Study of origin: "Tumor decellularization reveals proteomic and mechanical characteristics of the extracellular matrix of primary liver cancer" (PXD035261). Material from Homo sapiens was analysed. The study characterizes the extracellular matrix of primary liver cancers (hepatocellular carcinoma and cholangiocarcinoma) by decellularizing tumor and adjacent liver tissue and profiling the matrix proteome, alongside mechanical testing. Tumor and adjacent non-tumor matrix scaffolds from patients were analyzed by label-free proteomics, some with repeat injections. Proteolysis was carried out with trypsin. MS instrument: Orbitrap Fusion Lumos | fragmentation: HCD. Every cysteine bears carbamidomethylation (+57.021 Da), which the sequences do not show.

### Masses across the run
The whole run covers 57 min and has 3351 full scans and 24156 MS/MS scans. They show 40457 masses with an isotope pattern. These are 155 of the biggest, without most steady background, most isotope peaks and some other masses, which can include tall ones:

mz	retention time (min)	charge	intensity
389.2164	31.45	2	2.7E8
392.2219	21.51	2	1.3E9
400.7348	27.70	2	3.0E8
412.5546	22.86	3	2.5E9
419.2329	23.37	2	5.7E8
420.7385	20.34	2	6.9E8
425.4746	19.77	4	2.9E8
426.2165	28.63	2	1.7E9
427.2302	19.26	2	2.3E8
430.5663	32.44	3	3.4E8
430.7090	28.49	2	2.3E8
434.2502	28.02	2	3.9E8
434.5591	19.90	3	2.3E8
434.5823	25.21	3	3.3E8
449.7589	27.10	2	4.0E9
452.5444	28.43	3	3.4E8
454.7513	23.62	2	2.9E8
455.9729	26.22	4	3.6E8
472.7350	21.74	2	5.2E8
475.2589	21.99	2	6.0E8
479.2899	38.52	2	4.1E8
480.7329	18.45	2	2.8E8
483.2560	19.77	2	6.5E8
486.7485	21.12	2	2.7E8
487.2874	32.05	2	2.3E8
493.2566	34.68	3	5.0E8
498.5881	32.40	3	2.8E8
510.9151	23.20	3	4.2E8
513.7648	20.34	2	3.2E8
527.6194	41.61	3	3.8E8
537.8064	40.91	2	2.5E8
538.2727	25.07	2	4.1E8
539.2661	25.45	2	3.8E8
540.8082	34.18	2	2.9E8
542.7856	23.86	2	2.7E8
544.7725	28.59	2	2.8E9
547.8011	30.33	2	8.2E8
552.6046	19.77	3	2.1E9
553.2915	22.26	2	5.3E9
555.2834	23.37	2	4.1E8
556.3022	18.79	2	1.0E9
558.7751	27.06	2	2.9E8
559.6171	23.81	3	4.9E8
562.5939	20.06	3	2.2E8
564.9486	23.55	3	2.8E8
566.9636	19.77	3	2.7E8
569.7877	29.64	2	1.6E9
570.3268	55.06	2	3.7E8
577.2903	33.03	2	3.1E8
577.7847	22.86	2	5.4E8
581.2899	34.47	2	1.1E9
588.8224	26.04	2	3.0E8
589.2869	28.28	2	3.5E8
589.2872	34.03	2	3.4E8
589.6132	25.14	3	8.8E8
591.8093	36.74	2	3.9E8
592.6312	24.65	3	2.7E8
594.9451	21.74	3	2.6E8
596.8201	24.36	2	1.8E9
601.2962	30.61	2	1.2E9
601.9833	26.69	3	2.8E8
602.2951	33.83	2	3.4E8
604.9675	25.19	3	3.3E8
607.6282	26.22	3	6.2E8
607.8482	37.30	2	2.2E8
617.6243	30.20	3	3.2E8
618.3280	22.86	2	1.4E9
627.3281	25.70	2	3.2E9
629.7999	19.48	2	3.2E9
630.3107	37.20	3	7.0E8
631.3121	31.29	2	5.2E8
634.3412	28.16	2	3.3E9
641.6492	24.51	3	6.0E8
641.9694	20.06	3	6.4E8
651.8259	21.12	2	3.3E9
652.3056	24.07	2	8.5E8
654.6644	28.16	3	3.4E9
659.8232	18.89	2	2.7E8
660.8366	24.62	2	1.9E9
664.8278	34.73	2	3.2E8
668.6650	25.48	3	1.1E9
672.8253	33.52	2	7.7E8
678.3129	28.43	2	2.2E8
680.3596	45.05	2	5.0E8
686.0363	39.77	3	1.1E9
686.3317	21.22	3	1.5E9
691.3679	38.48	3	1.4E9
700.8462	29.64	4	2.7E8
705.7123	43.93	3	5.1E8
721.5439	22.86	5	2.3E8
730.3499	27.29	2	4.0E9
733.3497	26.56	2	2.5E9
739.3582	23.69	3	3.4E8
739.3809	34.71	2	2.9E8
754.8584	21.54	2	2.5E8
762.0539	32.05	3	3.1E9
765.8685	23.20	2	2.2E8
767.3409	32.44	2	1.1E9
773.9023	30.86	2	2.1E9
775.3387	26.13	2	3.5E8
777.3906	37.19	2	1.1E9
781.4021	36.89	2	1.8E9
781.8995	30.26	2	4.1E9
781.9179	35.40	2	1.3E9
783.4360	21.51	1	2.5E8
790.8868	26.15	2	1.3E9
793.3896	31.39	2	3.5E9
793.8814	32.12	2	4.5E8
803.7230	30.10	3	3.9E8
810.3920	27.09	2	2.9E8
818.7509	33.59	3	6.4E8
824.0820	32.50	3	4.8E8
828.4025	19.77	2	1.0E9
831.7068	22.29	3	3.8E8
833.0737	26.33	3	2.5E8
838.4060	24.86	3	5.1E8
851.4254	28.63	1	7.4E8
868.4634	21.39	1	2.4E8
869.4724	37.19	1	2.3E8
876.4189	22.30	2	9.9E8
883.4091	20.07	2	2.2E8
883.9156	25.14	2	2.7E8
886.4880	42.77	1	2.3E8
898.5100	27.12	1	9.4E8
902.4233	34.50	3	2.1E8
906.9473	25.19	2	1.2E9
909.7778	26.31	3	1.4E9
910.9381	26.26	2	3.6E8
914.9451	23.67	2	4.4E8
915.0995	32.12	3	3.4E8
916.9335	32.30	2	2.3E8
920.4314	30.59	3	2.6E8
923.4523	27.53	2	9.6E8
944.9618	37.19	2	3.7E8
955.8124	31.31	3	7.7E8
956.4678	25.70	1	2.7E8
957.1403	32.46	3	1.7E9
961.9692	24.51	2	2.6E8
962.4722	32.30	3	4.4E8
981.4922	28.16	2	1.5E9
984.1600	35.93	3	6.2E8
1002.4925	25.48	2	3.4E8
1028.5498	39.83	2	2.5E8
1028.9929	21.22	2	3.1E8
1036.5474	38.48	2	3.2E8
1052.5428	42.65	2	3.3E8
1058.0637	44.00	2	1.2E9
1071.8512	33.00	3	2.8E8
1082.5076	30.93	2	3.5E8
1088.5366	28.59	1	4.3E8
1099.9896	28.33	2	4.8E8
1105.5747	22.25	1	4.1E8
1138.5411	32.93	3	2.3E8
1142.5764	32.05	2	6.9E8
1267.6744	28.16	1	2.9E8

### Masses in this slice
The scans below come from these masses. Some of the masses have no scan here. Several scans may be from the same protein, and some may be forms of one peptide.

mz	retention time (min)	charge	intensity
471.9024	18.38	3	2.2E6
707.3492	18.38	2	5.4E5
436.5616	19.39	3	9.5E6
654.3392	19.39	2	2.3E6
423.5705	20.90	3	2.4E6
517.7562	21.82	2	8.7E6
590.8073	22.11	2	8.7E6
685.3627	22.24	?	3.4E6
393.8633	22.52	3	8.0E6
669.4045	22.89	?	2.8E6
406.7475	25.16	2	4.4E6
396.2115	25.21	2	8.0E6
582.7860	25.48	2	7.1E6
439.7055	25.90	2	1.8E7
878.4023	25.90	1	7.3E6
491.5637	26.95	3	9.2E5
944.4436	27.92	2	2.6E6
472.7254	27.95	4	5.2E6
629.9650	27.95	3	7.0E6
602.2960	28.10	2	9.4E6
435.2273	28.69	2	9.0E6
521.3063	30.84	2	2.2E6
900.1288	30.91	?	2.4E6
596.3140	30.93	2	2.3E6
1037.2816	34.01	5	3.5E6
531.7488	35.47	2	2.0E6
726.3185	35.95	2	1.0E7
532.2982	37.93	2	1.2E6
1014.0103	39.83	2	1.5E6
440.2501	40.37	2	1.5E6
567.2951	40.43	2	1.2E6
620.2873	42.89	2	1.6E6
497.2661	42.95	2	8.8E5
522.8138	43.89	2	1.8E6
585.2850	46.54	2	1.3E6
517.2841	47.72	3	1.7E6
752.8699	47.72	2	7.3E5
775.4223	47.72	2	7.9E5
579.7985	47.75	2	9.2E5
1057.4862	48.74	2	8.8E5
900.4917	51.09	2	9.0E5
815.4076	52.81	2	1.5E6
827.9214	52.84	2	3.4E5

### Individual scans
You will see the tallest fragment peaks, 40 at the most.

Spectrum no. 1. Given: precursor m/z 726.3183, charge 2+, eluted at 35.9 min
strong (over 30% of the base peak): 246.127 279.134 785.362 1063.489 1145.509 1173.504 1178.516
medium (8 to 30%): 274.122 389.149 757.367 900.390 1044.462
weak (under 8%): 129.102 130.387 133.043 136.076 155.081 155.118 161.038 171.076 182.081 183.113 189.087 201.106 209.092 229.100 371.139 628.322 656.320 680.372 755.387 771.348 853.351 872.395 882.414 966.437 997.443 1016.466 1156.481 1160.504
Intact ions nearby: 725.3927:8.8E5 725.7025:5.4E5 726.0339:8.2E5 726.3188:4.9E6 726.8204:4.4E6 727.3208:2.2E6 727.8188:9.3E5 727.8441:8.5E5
Hits:
- CIDPIRCEEPY (secure, 99%)
Protein: Fibulin-5 (FBLN5, Q9UBX5)
Peak annotations:
* 133.04 = a1
* 136.08 = immonium Y
* 182.08 = y1
* 246.13 = a2
* 274.12 = b2
* 279.13 = y2
* 371.14 = b3-H2O
* 389.15 = b3
* 656.32 = internal-PIRCE
* 755.39 = b6
* 785.36 = internal-PIRCEE
* 853.35 = y6
* 966.44 = y7
* 1016.47 = a8
* 1044.46 = b8
* 1063.49 = y8
* 1145.51 = a9
* 1156.48 = b9-NH3
* 1160.50 = y9-H2O
* 1173.50 = b9
* 1178.52 = y9

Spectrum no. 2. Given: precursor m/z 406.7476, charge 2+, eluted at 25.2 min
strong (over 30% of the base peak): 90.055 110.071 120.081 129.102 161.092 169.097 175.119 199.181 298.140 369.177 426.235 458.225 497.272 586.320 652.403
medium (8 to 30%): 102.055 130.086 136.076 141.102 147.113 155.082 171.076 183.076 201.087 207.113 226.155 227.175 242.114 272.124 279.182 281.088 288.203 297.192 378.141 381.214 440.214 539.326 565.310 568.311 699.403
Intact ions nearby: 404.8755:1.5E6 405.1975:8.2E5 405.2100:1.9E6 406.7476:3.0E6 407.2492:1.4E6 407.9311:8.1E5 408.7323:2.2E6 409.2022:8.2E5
Hits:
- LLKPAEAA (secure, 99%)
Protein: Sterol 26-hydroxylase, mitochondrial (CYP27A1, Q02318)
Peak annotations:
* 90.06 = y1
* 102.06 = immonium E
* 161.09 = y2
* 199.18 = a2
* 227.18 = b2
* 272.12 = y3-H2O
* 297.19 = internal-KPA
* 298.14 = internal-PAE
* 369.18 = internal-PAEA
* 426.24 = internal-KPAE
* 440.21 = y5-H2O
* 458.23 = y5
* 568.31 = y6-H2O
* 586.32 = y6
* 652.40 = b6
* 699.40 = y7

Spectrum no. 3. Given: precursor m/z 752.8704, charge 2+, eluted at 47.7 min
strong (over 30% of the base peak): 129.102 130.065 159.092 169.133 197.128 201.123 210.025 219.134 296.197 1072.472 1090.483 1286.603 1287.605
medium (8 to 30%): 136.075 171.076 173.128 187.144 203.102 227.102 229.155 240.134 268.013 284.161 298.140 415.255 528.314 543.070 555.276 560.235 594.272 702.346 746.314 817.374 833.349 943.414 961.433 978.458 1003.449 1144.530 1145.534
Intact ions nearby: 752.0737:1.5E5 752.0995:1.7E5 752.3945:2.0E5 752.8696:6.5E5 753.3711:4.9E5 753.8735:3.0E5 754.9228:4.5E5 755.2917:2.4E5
Hits:
- KEPEAFDWSPVVT (secure, 99%)
Protein: Nicotinamide N-methyltransferase (NNMT, P40261)
Peak annotations:
* 159.09 = immonium W
* 169.13 = internal-PV-CO
* 197.13 = internal-PV
* 201.12 = y2-H2O
* 219.13 = y2
* 227.10 = internal-EP
* 240.13 = b2-H2O
* 284.16 = internal-SPV
* 296.20 = internal-PVV
* 298.14 = internal-PEA
* 415.26 = y4
* 555.28 = b5
* 560.24 = internal-PEAFD
* 594.27 = b10^2
* 702.35 = b6
* 746.31 = internal-PEAFDW
* 817.37 = b7
* 1003.45 = b8
* 1072.47 = b9-H2O
* 1090.48 = b9
* 1286.60 = b11
* 1287.61 = b11 13C

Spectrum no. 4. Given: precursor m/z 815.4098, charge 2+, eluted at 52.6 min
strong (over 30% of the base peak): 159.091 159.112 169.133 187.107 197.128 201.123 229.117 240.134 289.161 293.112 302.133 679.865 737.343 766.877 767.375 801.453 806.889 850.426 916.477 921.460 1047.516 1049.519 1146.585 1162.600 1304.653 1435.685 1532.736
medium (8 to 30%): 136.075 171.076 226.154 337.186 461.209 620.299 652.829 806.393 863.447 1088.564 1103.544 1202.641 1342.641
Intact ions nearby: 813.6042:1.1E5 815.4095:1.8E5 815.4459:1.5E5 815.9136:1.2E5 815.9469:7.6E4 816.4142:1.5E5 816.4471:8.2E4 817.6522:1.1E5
Hits:
- PPMGTVMDVLKGDNR (secure, 99%)
Protein: Transforming growth factor-beta-induced protein ig-h3 (TGFBI, Q15582)
Peak annotations:
* 289.16 = y2
* 461.21 = y4
* 652.83 = y12^2
* 766.88 = y14^2
* 767.38 = y14^2 13C
* 801.45 = y7
* 806.39 = precursor-H2O^2
* 806.89 = precursor-NH3^2
* 916.48 = y8
* 1047.52 = y9
* 1146.59 = y10
* 1304.65 = y12
* 1435.69 = y13
* 1532.74 = y14

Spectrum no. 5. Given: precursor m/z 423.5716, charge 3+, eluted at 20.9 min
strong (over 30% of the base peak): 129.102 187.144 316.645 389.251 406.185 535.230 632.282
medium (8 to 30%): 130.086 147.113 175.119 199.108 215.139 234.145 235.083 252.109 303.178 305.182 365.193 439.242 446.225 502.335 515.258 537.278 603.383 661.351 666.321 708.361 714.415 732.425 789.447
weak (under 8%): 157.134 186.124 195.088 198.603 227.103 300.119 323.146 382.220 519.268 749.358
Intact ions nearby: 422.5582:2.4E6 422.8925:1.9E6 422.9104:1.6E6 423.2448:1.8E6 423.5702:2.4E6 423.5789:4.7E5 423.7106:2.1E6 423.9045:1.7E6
Hits:
- HGQTLETLGGKK (secure, 99%)
Protein: Transforming growth factor-beta-induced protein ig-h3 (TGFBI, Q15582)
Peak annotations:
* 129.10 = y1-H2O
* 130.09 = y1-NH3
* 147.11 = y1
* 195.09 = b2
* 323.15 = b3
* 389.25 = y4
* 406.19 = b4-H2O
* 502.34 = y5
* 519.27 = b5-H2O
* 537.28 = b5
* 603.38 = y6
* 666.32 = b6
* 714.42 = y7-H2O
* 732.43 = y7
* 749.36 = b7-H2O

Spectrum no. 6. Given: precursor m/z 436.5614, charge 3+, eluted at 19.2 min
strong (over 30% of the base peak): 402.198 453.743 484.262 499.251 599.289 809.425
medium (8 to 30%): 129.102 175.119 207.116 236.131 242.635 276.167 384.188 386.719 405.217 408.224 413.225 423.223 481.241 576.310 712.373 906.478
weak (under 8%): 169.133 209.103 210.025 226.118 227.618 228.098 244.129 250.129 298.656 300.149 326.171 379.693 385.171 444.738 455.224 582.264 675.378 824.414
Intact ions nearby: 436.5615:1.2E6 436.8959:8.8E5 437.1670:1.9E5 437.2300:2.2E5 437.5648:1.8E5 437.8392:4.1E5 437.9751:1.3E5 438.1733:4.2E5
Hits:
- KDGTPPIDAHTR (secure, 99%)
Protein: Transforming growth factor-beta-induced protein ig-h3 (TGFBI, Q15582)
Peak annotations:
* 175.12 = y1
* 207.12 = y3^2
* 209.10 = internal-AH
* 226.12 = b2-H2O
* 242.64 = y4^2
* 244.13 = b2
* 250.13 = b5^2
* 276.17 = y2
* 298.66 = b6^2
* 300.15 = y5^2
* 326.17 = internal-PID
* 384.19 = b4-H2O
* 385.17 = b4-NH3
* 402.20 = b4
* 405.22 = y7^2
* 413.23 = y3
* 423.22 = internal-PPID
* 444.74 = y8-H2O^2
* 453.74 = y8^2
* 481.24 = b5-H2O
* 484.26 = y4
* 499.25 = b5
* 582.26 = y5-NH3
* 599.29 = y5
* 712.37 = y6
* 809.43 = y7
* 824.41 = b8
* 906.48 = y8

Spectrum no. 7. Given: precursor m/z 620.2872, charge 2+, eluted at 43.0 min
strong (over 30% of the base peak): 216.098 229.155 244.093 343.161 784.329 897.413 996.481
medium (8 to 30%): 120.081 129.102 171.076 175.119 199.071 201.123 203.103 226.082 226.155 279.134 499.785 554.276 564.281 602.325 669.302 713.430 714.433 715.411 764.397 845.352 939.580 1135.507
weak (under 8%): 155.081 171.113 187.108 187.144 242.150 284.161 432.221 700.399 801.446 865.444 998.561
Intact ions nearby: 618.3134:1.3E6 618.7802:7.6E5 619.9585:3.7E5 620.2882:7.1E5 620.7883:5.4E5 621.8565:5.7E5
Hits:
- NEVIDDFMTR (secure, 99%)
Protein: Sterol 26-hydroxylase, mitochondrial (CYP27A1, Q02318)
Peak annotations:
* 120.08 = immonium F
* 175.12 = y1
* 216.10 = a2
* 226.08 = b2-H2O
* 244.09 = b2
* 343.16 = b3
* 554.28 = y4
* 669.30 = y5
* 784.33 = y6
* 897.41 = y7
* 996.48 = y8

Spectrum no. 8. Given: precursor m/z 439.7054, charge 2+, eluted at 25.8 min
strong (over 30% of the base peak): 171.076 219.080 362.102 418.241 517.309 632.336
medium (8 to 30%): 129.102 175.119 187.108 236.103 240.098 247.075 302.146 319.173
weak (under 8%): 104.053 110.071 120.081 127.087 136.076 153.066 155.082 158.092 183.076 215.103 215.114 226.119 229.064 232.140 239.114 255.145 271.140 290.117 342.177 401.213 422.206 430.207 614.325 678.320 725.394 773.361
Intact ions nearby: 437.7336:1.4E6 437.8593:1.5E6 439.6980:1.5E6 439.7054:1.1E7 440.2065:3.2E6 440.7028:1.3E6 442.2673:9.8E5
Hits:
- DMDVVSGR (secure, 99%)
Protein: Fibulin-5 (FBLN5, Q9UBX5)
Peak annotations:
* 104.05 = immonium M
* 158.09 = y1-NH3
* 175.12 = y1
* 187.11 = internal-VS
* 215.10 = internal-DV
* 215.11 = y2-NH3
* 219.08 = a2
* 229.06 = b2-H2O
* 232.14 = y2
* 247.08 = b2
* 302.15 = y3-NH3
* 319.17 = y3
* 362.10 = b3
* 401.21 = y4-NH3
* 418.24 = y4
* 517.31 = y5
* 614.33 = y6-H2O
* 632.34 = y6

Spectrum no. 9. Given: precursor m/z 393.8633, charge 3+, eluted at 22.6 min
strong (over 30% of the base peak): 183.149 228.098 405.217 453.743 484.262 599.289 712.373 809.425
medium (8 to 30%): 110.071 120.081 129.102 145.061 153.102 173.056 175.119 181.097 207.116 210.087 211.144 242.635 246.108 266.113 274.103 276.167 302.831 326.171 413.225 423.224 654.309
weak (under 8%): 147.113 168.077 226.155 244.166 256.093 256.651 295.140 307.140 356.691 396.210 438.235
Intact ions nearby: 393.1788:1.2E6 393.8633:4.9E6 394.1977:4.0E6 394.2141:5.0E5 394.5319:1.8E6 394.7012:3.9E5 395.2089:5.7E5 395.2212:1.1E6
Against scan 6, the neutral mass is about 128.09 Da lighter. The peaks in common include that scan's y3^2, y4, y4^2, y5, y6, y7, y7^2 and y8^2. Moved by the same mass: scan 6's b4 to 274.10 (b3 here).
Hits:
- DGTPPIDAHTR (secure, 99%)
Protein: Transforming growth factor-beta-induced protein ig-h3 (TGFBI, Q15582)
Peak annotations:
* 110.07 = immonium H
* 145.06 = a2
* 173.06 = b2
* 175.12 = y1
* 183.15 = internal-PI-CO
* 207.12 = y3^2
* 211.14 = internal-PI
* 242.64 = y4^2
* 246.11 = a3
* 256.09 = b3-H2O
* 274.10 = b3
* 276.17 = y2
* 302.83 = y8^3
* 326.17 = internal-PID
* 356.69 = y6^2
* 396.21 = y7-H2O^2
* 405.22 = y7^2
* 413.23 = y3
* 423.22 = internal-PPID
* 453.74 = y8^2
* 484.26 = y4
* 599.29 = y5
* 712.37 = y6
* 809.43 = y7

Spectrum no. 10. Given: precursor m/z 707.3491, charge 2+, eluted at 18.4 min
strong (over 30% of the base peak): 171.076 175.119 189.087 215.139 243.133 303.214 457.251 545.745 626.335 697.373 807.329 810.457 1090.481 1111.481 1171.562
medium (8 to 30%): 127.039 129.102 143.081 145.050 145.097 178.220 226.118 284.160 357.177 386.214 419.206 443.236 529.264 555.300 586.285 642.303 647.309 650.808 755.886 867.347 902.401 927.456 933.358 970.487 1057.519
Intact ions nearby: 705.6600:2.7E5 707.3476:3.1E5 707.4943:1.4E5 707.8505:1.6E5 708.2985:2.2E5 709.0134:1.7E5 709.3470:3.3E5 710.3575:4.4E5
Hits:
- IENSCIAAHDKR (secure, 99%)
Protein: Transforming growth factor-beta-induced protein ig-h3 (TGFBI, Q15582)
Peak annotations:
* 143.08 = internal-AA
* 175.12 = y1
* 215.14 = a2
* 243.13 = b2
* 303.21 = y2
* 357.18 = b3
* 529.26 = y9^2
* 555.30 = y4
* 586.29 = y10^2
* 626.34 = y5
* 650.81 = y11^2
* 697.37 = y6
* 810.46 = y7
* 970.49 = y8
* 1057.52 = y9
* 1111.48 = b10
* 1171.56 = y10

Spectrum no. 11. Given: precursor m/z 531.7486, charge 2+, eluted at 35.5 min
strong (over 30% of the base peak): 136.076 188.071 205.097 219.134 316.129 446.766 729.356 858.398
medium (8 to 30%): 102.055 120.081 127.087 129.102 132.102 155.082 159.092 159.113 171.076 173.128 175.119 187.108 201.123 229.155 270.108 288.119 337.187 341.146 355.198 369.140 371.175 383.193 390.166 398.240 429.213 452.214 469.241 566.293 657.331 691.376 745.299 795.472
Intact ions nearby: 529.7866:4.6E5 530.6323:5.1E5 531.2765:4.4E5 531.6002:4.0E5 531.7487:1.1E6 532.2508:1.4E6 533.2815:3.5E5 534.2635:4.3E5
Hits:
- KPDQPYEW (secure, 98%)
Protein: Long-chain-fatty-acid--CoA ligase 1 (ACSL1, P33121)
Peak annotations:
* 102.06 = immonium E
* 136.08 = immonium Y
* 159.09 = immonium W
* 205.10 = y1
* 316.13 = y2-H2O
* 341.15 = internal-PDQ
* 390.17 = internal-PYE
* 452.21 = b4-NH3
* 469.24 = b4
* 566.29 = b5
* 729.36 = b6
* 858.40 = b7

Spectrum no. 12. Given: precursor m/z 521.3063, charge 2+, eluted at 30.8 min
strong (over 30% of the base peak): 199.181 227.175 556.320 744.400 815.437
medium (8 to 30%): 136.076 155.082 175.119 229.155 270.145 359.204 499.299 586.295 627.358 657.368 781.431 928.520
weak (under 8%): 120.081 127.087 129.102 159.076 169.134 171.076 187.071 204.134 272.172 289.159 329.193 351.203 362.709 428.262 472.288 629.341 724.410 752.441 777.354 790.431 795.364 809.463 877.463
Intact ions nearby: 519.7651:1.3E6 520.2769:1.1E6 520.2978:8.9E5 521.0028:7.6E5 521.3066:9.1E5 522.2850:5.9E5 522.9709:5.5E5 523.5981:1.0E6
Hits:
- LLASGQLSPR (secure, 99%)
Protein: Sterol 26-hydroxylase, mitochondrial (CYP27A1, Q02318)
Peak annotations:
* 159.08 = internal-AS
* 175.12 = y1
* 199.18 = a2
* 227.18 = b2
* 272.17 = y2
* 359.20 = y3
* 472.29 = y4
* 657.37 = y6
* 744.40 = y7
* 815.44 = y8
* 928.52 = y9

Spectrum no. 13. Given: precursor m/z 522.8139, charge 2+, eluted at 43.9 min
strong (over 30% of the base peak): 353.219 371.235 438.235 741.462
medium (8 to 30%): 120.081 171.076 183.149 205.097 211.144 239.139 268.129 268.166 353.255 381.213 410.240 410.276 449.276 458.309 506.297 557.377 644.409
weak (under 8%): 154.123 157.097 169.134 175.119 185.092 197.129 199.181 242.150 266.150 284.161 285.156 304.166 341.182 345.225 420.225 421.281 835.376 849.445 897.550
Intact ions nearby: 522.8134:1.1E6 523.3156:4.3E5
Hits:
- FGVPSVIVAR (secure, 99%)
Protein: Liver carboxylesterase 1 (CES1, P23141)
Peak annotations:
* 120.08 = immonium F
* 157.10 = internal-GV
* 169.13 = internal-VP-CO
* 175.12 = y1
* 185.09 = internal-PS
* 197.13 = internal-VP
* 205.10 = b2
* 266.15 = internal-VPS-H2O
* 284.16 = internal-VPS
* 304.17 = b3
* 341.18 = internal-GVPS
* 345.23 = y3
* 371.24 = y7^2
* 449.28 = y9^2
* 458.31 = y4
* 557.38 = y5
* 644.41 = y6
* 741.46 = y7
* 897.55 = y9

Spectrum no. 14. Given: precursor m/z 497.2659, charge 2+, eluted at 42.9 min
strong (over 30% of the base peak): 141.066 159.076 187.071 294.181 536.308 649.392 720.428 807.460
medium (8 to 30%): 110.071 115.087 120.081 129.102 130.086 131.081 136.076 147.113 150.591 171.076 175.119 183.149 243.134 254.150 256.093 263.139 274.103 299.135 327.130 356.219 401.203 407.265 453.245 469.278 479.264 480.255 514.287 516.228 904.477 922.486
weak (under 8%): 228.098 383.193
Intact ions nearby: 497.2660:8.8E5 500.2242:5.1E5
Hits:
- ADSALEIFK (secure, 99%)
Protein: Transforming growth factor-beta-induced protein ig-h3 (TGFBI, Q15582)
Peak annotations:
* 120.08 = immonium F
* 129.10 = y1-H2O
* 130.09 = y1-NH3
* 147.11 = y1
* 159.08 = a2
* 187.07 = b2
* 243.13 = internal-LE
* 256.09 = b3-H2O
* 274.10 = b3
* 294.18 = y2
* 327.13 = b4-H2O
* 356.22 = internal-LEI
* 401.20 = internal-SALE
* 407.27 = y3
* 536.31 = y4
* 649.39 = y5
* 720.43 = y6
* 807.46 = y7
* 904.48 = y8-H2O
* 922.49 = y8

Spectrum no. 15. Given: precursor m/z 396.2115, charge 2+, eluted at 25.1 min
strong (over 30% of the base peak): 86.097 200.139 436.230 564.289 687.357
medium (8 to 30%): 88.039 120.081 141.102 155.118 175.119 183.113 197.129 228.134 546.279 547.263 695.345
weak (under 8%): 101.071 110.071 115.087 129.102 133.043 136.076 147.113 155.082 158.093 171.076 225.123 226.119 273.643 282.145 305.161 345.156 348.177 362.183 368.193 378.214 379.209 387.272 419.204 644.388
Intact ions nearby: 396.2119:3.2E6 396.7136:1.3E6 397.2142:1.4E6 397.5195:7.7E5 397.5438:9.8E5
Hits:
- NIQGGFR (secure, 98%)
Protein: Fibulin-1 (FBLN1, P23142)
Peak annotations:
* 86.10 = immonium L/I
* 101.07 = immonium Q
* 120.08 = immonium F
* 158.09 = y1-NH3
* 175.12 = y1
* 200.14 = a2
* 228.13 = b2
* 305.16 = y2-NH3
* 362.18 = y3-NH3
* 379.21 = y3
* 419.20 = y4-NH3
* 436.23 = y4
* 547.26 = y5-NH3
* 564.29 = y5

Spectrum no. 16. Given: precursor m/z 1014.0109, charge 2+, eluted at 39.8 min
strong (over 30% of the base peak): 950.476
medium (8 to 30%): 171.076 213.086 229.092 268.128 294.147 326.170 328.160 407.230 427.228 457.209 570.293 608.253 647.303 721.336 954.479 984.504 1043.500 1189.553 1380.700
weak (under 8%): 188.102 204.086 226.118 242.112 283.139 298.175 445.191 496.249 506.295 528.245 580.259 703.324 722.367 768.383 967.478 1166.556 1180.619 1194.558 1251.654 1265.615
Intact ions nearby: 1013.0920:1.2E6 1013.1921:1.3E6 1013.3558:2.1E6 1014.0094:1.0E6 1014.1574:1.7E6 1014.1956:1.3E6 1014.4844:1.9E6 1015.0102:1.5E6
Hits:
- NNVVSVNKEPVAEPDIMAT (probable, 90%)
Protein: Transforming growth factor-beta-induced protein ig-h3 (TGFBI, Q15582)
Peak annotations:
* 229.09 = b2
* 326.17 = internal-EPV
* 328.16 = b3
* 427.23 = b4
* 457.21 = internal-PDIM
* 496.25 = b5-H2O
* 528.25 = internal-PDIMA
* 647.30 = y6
* 954.48 = b18^2
* 967.48 = b9-NH3
* 984.50 = b9
* 1043.50 = y10
* 1180.62 = b11
* 1251.65 = b12
* 1380.70 = b13

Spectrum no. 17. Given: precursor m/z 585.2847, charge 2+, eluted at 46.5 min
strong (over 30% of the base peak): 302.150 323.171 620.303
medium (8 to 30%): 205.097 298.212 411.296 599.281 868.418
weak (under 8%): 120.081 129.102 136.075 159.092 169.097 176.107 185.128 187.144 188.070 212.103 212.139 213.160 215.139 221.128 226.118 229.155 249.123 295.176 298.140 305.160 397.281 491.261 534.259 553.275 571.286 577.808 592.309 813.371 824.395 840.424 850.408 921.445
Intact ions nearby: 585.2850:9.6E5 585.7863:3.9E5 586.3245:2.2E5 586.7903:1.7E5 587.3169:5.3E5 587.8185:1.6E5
Hits:
- FTPPQPAEPW (secure, 99%)
Protein: Liver carboxylesterase 1 (CES1, P23141)
Peak annotations:
* 120.08 = immonium F
* 159.09 = immonium W
* 169.10 = internal-PA
* 205.10 = y1
* 221.13 = a2
* 226.12 = internal-PQ
* 249.12 = b2
* 298.14 = internal-PAE
* 302.15 = y2
* 323.17 = internal-PPQ
* 491.26 = internal-PPQPA
* 553.28 = b5-H2O
* 571.29 = b5
* 599.28 = y5
* 620.30 = internal-PPQPAE
* 824.40 = y7
* 840.42 = a8
* 850.41 = b8-H2O
* 868.42 = b8
* 921.45 = y8

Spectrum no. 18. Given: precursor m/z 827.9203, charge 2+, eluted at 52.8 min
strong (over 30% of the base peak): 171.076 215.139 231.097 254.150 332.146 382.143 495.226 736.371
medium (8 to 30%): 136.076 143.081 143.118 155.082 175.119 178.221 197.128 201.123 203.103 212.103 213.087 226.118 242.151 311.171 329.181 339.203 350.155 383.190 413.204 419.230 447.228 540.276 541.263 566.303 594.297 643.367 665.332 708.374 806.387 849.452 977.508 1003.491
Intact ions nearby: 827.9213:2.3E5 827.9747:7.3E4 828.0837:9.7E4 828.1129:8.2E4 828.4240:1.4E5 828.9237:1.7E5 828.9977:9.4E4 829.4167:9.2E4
Hits:
- FSM(ox)LVAAIQSAGLTET (secure, 99%)
Protein: Transforming growth factor-beta-induced protein ig-h3 (TGFBI, Q15582)
Peak annotations:
* 231.10 = y2-H2O
* 242.15 = internal-VAA
* 311.17 = internal-IQS-H2O
* 329.18 = internal-IQS
* 332.15 = y3-H2O
* 350.16 = y3
* 382.14 = b3
* 447.23 = internal-SM(ox)LV
* 495.23 = b4
* 566.30 = a5
* 594.30 = b5
* 665.33 = b6
* 708.37 = a7
* 736.37 = b7
* 806.39 = y8
* 849.45 = b8
* 977.51 = b9

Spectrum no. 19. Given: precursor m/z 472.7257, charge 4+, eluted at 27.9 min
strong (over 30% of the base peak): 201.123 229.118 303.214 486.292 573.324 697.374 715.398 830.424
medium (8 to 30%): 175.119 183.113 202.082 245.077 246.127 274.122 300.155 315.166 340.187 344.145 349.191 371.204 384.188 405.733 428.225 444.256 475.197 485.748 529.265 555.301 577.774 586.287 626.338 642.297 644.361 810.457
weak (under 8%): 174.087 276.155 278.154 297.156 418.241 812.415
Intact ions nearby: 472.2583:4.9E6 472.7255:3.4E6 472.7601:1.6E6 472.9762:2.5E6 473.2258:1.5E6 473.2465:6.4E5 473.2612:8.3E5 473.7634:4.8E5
Compared with scan 10, the neutral mass is about 474.19 Da heavier. Shared peaks include that scan's y1, y2, y4, y5, y6, y7, y9^2 and y10^2.
Hits:
- NSLCIENSCIAAHDKR (secure, 99%)
Protein: Transforming growth factor-beta-induced protein ig-h3 (TGFBI, Q15582)
Peak annotations:
* 174.09 = a2
* 175.12 = y1
* 202.08 = b2
* 278.15 = y4^2
* 297.16 = b3-H2O
* 303.21 = y2
* 315.17 = b3
* 340.19 = y6-H2O^2
* 349.19 = y6^2
* 405.73 = y7^2
* 418.24 = y3
* 475.20 = b4
* 485.75 = y8^2
* 529.27 = y9^2
* 555.30 = y4
* 577.77 = y10-NH3^2
* 586.29 = y10^2
* 626.34 = y5
* 642.30 = y11-NH3^2
* 697.37 = y6
* 810.46 = y7

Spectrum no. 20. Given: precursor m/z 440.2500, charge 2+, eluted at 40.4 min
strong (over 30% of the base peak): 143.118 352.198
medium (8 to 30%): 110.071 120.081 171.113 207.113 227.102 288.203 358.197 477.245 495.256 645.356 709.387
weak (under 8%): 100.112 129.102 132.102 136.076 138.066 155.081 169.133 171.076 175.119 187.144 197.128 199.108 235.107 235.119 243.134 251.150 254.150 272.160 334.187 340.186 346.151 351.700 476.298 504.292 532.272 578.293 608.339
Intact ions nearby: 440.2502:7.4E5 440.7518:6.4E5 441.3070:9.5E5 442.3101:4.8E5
Hits:
- GITLHPEL (secure, 99%)
Protein: Long-chain-fatty-acid--CoA ligase 1 (ACSL1, P33121)
Peak annotations:
* 110.07 = immonium H
* 132.10 = y1
* 143.12 = a2
* 171.11 = b2
* 199.11 = internal-PE-CO
* 227.10 = internal-PE
* 235.12 = internal-HP
* 243.13 = y2-H2O
* 251.15 = internal-LH
* 254.15 = b3-H2O
* 272.16 = b3
* 334.19 = internal-TLH-H2O
* 340.19 = y3-H2O
* 352.20 = internal-TLH
* 358.20 = y3
* 477.25 = y4-H2O
* 495.26 = y4
* 504.29 = b5-H2O
* 608.34 = y5
* 709.39 = y6

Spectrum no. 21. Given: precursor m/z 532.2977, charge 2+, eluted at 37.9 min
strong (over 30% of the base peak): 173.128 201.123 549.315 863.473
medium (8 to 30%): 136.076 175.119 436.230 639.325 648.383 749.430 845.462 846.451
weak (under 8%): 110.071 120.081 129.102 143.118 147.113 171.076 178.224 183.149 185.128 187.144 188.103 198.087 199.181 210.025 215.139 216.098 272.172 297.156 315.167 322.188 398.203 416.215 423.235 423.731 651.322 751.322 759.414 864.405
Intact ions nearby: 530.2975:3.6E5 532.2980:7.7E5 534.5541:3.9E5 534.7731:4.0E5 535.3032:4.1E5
Hits:
- TVNTVINFR (secure, 99%)
Protein: Fibulin-5 (FBLN5, Q9UBX5)
Peak annotations:
* 120.08 = immonium F
* 173.13 = a2
* 175.12 = y1
* 188.10 = internal-NT-CO
* 198.09 = internal-NT-H2O
* 201.12 = b2
* 216.10 = internal-NT
* 297.16 = b3-H2O
* 315.17 = b3
* 322.19 = y2
* 398.20 = b4-H2O
* 416.22 = b4
* 423.24 = y7-H2O^2
* 423.73 = y7-NH3^2
* 436.23 = y3
* 549.32 = y4
* 648.38 = y5
* 749.43 = y6
* 845.46 = y7-H2O
* 846.45 = y7-NH3
* 863.47 = y7

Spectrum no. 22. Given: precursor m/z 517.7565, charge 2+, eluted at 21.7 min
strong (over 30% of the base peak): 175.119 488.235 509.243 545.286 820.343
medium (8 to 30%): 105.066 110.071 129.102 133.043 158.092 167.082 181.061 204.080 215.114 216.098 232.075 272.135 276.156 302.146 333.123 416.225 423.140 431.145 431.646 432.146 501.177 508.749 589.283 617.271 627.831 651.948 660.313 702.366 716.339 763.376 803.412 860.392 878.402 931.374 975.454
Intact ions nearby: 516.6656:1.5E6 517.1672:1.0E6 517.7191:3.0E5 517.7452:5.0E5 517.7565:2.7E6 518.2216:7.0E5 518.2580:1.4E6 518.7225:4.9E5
Hits:
- RDMDVVSGR (secure, 99%)
Protein: Fibulin-5 (FBLN5, Q9UBX5)
Peak annotations:
* 158.09 = y1-NH3
* 175.12 = y1
* 215.11 = y2-NH3
* 272.14 = b2
* 302.15 = y3-NH3
* 501.18 = b4-NH3
* 508.75 = precursor-H2O^2
* 509.24 = precursor-NH3^2
* 617.27 = b5
* 716.34 = b6
* 763.38 = y7
* 860.39 = b8
* 878.40 = y8

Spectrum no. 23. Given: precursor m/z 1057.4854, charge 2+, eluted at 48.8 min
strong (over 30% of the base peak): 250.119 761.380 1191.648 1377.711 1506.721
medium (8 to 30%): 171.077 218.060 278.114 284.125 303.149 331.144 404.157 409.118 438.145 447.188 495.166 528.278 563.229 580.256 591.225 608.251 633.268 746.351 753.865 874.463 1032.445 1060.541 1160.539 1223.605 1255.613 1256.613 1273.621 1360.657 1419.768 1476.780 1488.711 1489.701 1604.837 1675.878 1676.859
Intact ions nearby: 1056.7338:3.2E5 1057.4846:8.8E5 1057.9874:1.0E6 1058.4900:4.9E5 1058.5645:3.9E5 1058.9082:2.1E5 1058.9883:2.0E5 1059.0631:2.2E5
Hits:
- NYCGLPGEYWLGNDKISQ (probable, 90%)
Protein: Fibrinogen beta chain (FGB, P02675)
Peak annotations:
* 218.06 = internal-CG
* 250.12 = a2
* 278.11 = b2
* 284.13 = internal-PGE
* 331.14 = internal-CGL
* 438.15 = b3
* 447.19 = internal-PGEY
* 495.17 = b4
* 580.26 = a5
* 591.23 = b5-NH3
* 608.25 = b5
* 633.27 = internal-PGEYW
* 746.35 = internal-PGEYWL
* 753.87 = y13^2
* 761.38 = y7
* 874.46 = y8
* 1060.54 = y9
* 1223.61 = y10
* 1488.71 = y13-H2O
* 1489.70 = y13-NH3
* 1506.72 = y13

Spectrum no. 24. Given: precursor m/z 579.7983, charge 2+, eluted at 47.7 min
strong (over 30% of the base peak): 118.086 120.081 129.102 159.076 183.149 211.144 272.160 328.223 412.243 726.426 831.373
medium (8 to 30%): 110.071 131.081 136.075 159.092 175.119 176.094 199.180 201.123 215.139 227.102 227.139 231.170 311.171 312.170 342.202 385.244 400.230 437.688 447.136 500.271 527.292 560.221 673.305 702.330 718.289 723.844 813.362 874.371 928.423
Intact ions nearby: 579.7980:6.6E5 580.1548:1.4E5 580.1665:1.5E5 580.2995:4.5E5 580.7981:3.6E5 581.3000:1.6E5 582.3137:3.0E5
Hits:
- SALLDSDEPLV (secure, 99%)
Protein: Long-chain-fatty-acid--CoA ligase 1 (ACSL1, P33121)
Peak annotations:
* 118.09 = y1
* 131.08 = a2
* 159.08 = b2
* 183.15 = internal-PL-CO
* 211.14 = internal-PL
* 227.10 = internal-EP
* 231.17 = y2
* 272.16 = b3
* 328.22 = y3
* 342.20 = internal-LLD
* 385.24 = b4
* 447.14 = internal-DSDE
* 500.27 = b5
* 702.33 = b7
* 813.36 = b8-H2O
* 831.37 = b8
* 928.42 = b9

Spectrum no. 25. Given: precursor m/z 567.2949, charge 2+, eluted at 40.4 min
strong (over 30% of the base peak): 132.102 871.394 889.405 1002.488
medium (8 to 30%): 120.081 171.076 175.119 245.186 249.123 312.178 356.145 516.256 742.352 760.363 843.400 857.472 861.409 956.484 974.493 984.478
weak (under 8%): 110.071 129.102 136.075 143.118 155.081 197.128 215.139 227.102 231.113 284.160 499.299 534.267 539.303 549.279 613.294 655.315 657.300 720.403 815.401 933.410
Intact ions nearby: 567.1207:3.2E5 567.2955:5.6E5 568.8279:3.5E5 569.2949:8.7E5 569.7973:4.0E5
Hits:
- EFTRPEEII (secure, 99%)
Protein: Fibulin-1 (FBLN1, P23142)
Peak annotations:
* 120.08 = immonium F
* 132.10 = y1
* 227.10 = internal-PE
* 245.19 = y2
* 249.12 = a2
* 356.15 = internal-PEE
* 516.26 = b4-H2O
* 534.27 = b4
* 742.35 = b6-H2O
* 760.36 = b6
* 857.47 = y7
* 861.41 = a7
* 871.39 = b7-H2O
* 889.41 = b7
* 974.49 = a8
* 984.48 = b8-H2O
* 1002.49 = b8

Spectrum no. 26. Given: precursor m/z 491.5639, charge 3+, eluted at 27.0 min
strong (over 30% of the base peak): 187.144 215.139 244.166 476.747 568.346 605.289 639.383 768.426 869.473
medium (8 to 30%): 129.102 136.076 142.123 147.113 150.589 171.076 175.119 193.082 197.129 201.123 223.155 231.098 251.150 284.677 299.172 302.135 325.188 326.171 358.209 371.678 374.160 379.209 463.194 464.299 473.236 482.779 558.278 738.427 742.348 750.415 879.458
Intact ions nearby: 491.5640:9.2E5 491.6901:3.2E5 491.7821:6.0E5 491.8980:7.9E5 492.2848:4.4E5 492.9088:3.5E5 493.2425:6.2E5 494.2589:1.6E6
Hits:
- NQDYPIHSVEDR (probable, 85%)
Protein: Glycine amidinotransferase, mitochondrial (GATM, P50440)
Peak annotations:
* 136.08 = immonium Y
* 175.12 = y1
* 371.68 = y6^2
* 476.75 = y8^2
* 558.28 = y9^2
* 605.29 = y5
* 742.35 = y6

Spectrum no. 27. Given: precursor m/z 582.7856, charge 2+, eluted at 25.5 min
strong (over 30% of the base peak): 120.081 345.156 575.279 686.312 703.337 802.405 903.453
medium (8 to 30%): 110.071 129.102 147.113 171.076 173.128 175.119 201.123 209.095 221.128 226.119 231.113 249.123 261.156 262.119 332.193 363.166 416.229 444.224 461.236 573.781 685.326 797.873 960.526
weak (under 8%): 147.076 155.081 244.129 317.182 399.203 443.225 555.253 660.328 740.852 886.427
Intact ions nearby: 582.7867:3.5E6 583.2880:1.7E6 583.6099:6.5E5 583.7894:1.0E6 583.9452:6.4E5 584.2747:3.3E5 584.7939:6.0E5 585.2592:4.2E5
Hits:
- GGFTVQNEANK (secure, 99%)
Protein: Fibrinogen beta chain (FGB, P02675)
Peak annotations:
* 120.08 = immonium F
* 129.10 = y1-H2O
* 147.11 = y1
* 173.13 = internal-TV-CO
* 201.12 = internal-TV
* 221.13 = internal-FT-CO
* 231.11 = internal-FT-H2O
* 244.13 = y2-NH3
* 249.12 = internal-FT
* 261.16 = y2
* 262.12 = b3
* 332.19 = y3
* 345.16 = b4-H2O
* 363.17 = b4
* 443.23 = y4-H2O
* 444.22 = b5-H2O
* 461.24 = y4
* 573.78 = precursor-H2O^2
* 575.28 = y5
* 685.33 = y6-H2O
* 686.31 = y6-NH3
* 703.34 = y6
* 802.41 = y7
* 886.43 = y8-NH3
* 903.45 = y8

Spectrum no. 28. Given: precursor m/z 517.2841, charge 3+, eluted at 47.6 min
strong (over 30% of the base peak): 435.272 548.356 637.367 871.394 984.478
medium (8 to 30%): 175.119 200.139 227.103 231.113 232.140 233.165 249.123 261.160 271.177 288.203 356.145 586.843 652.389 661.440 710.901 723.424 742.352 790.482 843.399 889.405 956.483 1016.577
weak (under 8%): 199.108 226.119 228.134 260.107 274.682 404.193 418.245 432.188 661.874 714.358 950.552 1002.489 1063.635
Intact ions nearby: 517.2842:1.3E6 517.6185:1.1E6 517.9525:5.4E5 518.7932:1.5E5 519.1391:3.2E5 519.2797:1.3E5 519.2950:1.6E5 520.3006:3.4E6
Against scan 25, this peptide measures about 416.26 Da heavier. Shared peaks include scan 25's b7 and b8. Moved by the same mass: that scan's y1 to 548.36 (y4 here), y2 to 661.44 (y5 here).
Hits:
- EFTRPEEIIFLR (secure, 99%)
Protein: Fibulin-1 (FBLN1, P23142)
Peak annotations:
* 175.12 = y1
* 199.11 = internal-PE-CO
* 227.10 = internal-PE
* 233.17 = internal-IF-CO
* 249.12 = a2
* 261.16 = internal-IF
* 271.18 = y2-NH3
* 274.68 = y4^2
* 288.20 = y2
* 356.15 = internal-PEE
* 418.25 = y3-NH3
* 435.27 = y3
* 548.36 = y4
* 586.84 = y9^2
* 637.37 = y10^2
* 661.44 = y5
* 710.90 = y11^2
* 742.35 = b6-H2O
* 790.48 = y6
* 871.39 = b7-H2O
* 889.41 = b7
* 984.48 = b8-H2O
* 1002.49 = b8
* 1016.58 = y8

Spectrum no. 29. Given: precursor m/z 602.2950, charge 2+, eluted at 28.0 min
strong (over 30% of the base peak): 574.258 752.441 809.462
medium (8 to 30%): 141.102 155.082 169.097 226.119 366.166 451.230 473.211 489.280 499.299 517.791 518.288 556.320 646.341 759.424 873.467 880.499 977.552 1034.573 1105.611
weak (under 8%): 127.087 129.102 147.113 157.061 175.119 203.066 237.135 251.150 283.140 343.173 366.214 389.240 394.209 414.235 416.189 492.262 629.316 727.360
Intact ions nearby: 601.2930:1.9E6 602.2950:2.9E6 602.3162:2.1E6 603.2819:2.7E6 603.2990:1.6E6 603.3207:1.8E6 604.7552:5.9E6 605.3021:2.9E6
Hits:
- SDQNLQELEK (probable, 90%)
Protein: Nicotinamide N-methyltransferase (NNMT, P40261)
Peak annotations:
* 129.10 = y1-H2O
* 147.11 = y1
* 203.07 = b2
* 389.24 = y3
* 492.26 = y8-H2O^2
* 629.32 = y5-NH3
* 646.34 = y5
* 759.42 = y6
* 873.47 = y7

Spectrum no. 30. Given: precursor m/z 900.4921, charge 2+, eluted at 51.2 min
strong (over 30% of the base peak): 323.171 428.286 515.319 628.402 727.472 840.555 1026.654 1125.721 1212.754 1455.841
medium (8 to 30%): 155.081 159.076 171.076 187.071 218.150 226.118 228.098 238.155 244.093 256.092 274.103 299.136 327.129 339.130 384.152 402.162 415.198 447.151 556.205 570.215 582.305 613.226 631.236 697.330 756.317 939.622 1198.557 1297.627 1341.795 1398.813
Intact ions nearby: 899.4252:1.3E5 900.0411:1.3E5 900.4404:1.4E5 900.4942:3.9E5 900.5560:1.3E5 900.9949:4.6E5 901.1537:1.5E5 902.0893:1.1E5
Hits:
- GESAGGESVSVLVLSPLAK (secure, 99%)
Protein: Liver carboxylesterase 1 (CES1, P23141)
Peak annotations:
* 159.08 = a2
* 187.07 = b2
* 218.15 = y2
* 244.09 = internal-GGE
* 256.09 = b3-H2O
* 274.10 = b3
* 327.13 = b4-H2O
* 384.15 = b5-H2O
* 402.16 = b5
* 428.29 = y4
* 515.32 = y5
* 570.22 = b7-H2O
* 628.40 = y6
* 727.47 = y7
* 756.32 = b9-H2O
* 840.56 = y8
* 939.62 = y9
* 1026.65 = y10
* 1125.72 = y11
* 1212.75 = y12
* 1341.80 = y13
* 1398.81 = y14
* 1455.84 = y15

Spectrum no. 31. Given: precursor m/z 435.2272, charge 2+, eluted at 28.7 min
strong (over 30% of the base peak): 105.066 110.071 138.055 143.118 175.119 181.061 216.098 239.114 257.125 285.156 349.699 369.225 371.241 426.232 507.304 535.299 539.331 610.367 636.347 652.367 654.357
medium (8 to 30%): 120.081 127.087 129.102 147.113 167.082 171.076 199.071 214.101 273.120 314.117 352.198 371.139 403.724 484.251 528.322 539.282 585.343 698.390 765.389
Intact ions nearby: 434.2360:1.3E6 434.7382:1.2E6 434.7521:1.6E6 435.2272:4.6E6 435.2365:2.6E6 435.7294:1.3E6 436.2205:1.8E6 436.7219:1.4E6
Hits:
- SQDGLPPR (probable, 95%)
Protein: Acyl-coenzyme A thioesterase 9, mitochondrial (ACOT9, Q9Y305)
Peak annotations:
* 175.12 = y1
* 199.07 = b2-NH3
* 216.10 = b2
* 352.20 = y3-NH3
* 369.23 = y3
* 539.33 = y5
* 636.35 = y6-H2O
* 654.36 = y6
* 765.39 = y7-NH3

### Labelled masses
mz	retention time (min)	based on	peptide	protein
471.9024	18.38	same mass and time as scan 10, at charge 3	IENSCIAAHDKR	TGFBI
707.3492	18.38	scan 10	IENSCIAAHDKR	TGFBI
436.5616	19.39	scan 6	KDGTPPIDAHTR	TGFBI
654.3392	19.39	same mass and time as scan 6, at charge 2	KDGTPPIDAHTR	TGFBI
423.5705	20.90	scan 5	HGQTLETLGGKK	TGFBI
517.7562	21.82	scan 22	RDMDVVSGR	FBLN5
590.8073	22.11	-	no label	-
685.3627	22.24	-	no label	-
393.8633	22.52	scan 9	DGTPPIDAHTR	TGFBI
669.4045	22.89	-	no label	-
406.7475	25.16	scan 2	LLKPAEAA	CYP27A1
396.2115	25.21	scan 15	NIQGGFR	FBLN1
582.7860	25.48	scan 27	GGFTVQNEANK	FGB
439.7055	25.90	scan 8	DMDVVSGR	FBLN5
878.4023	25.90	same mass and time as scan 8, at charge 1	DMDVVSGR	FBLN5
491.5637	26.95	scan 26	NQDYPIHSVEDR	GATM
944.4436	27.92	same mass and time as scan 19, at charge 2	NSLCIENSCIAAHDKR	TGFBI
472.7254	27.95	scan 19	NSLCIENSCIAAHDKR	TGFBI
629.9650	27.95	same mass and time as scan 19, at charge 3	NSLCIENSCIAAHDKR	TGFBI
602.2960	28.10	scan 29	SDQNLQELEK	NNMT
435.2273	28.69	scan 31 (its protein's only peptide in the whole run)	SQDGLPPR	ACOT9 (rests on one peptide)
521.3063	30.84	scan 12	LLASGQLSPR	CYP27A1
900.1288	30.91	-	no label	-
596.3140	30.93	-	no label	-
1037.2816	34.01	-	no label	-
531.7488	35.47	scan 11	KPDQPYEW	ACSL1
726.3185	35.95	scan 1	CIDPIRCEEPY	FBLN5
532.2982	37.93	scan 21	TVNTVINFR	FBLN5
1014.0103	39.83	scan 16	NNVVSVNKEPVAEPDIMAT	TGFBI
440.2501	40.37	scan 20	GITLHPEL	ACSL1
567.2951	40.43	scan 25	EFTRPEEII	FBLN1
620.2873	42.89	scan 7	NEVIDDFMTR	CYP27A1
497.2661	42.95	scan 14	ADSALEIFK	TGFBI
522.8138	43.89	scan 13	FGVPSVIVAR	CES1
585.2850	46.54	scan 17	FTPPQPAEPW	CES1
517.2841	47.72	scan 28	EFTRPEEIIFLR	FBLN1
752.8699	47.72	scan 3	KEPEAFDWSPVVT	NNMT
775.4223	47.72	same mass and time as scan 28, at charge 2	EFTRPEEIIFLR	FBLN1
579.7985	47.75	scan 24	SALLDSDEPLV	ACSL1
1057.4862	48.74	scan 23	NYCGLPGEYWLGNDKISQ	FGB
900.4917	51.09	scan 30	GESAGGESVSVLVLSPLAK	CES1
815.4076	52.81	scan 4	PPMGTVMDVLKGDNR	TGFBI
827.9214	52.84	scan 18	FSM(ox)LVAAIQSAGLTET	TGFBI

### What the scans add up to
- Scans 1, 8, 21 and 22: 4 peptides of Fibulin-5 (FBLN5, Q9UBX5). These scans cover residues 314-324, 351-359 and 424-432 of its 448 residues.
- Scans 2, 7 and 12: 3 peptides of Sterol 26-hydroxylase, mitochondrial (CYP27A1, Q02318). These scans cover residues 165-172, 179-188 and 314-323 of its 531 residues.
- Scans 3 and 29: 2 peptides of Nicotinamide N-methyltransferase (NNMT, P40261). These scans cover residues 87-96 and 100-112 of its 264 residues.
- Scans 4, 5, 6, 9, 10, 14, 16, 18 and 19: 9 peptides of Transforming growth factor-beta-induced protein ig-h3 (TGFBI, Q15582). These scans cover residues 421-432, 451-462, 470-485, 500-530, 603-621 and 647-655 of its 683 residues.
- Scans 11, 20 and 24: 3 peptides of Long-chain-fatty-acid--CoA ligase 1 (ACSL1, P33121). These scans cover residues 73-83, 113-120 and 655-662 of its 698 residues.
- Scans 13, 17 and 30: 3 peptides of Liver carboxylesterase 1 (CES1, P23141). These scans cover residues 65-74, 219-237 and 426-435 of its 567 residues.
- Scans 15, 25 and 28: 3 peptides of Fibulin-1 (FBLN1, P23142). These scans cover residues 544-550 and 608-619 of its 703 residues.
- Scans 23 and 27: 2 peptides of Fibrinogen beta chain (FGB, P02675). These scans cover residues 314-331 and 357-367 of its 491 residues.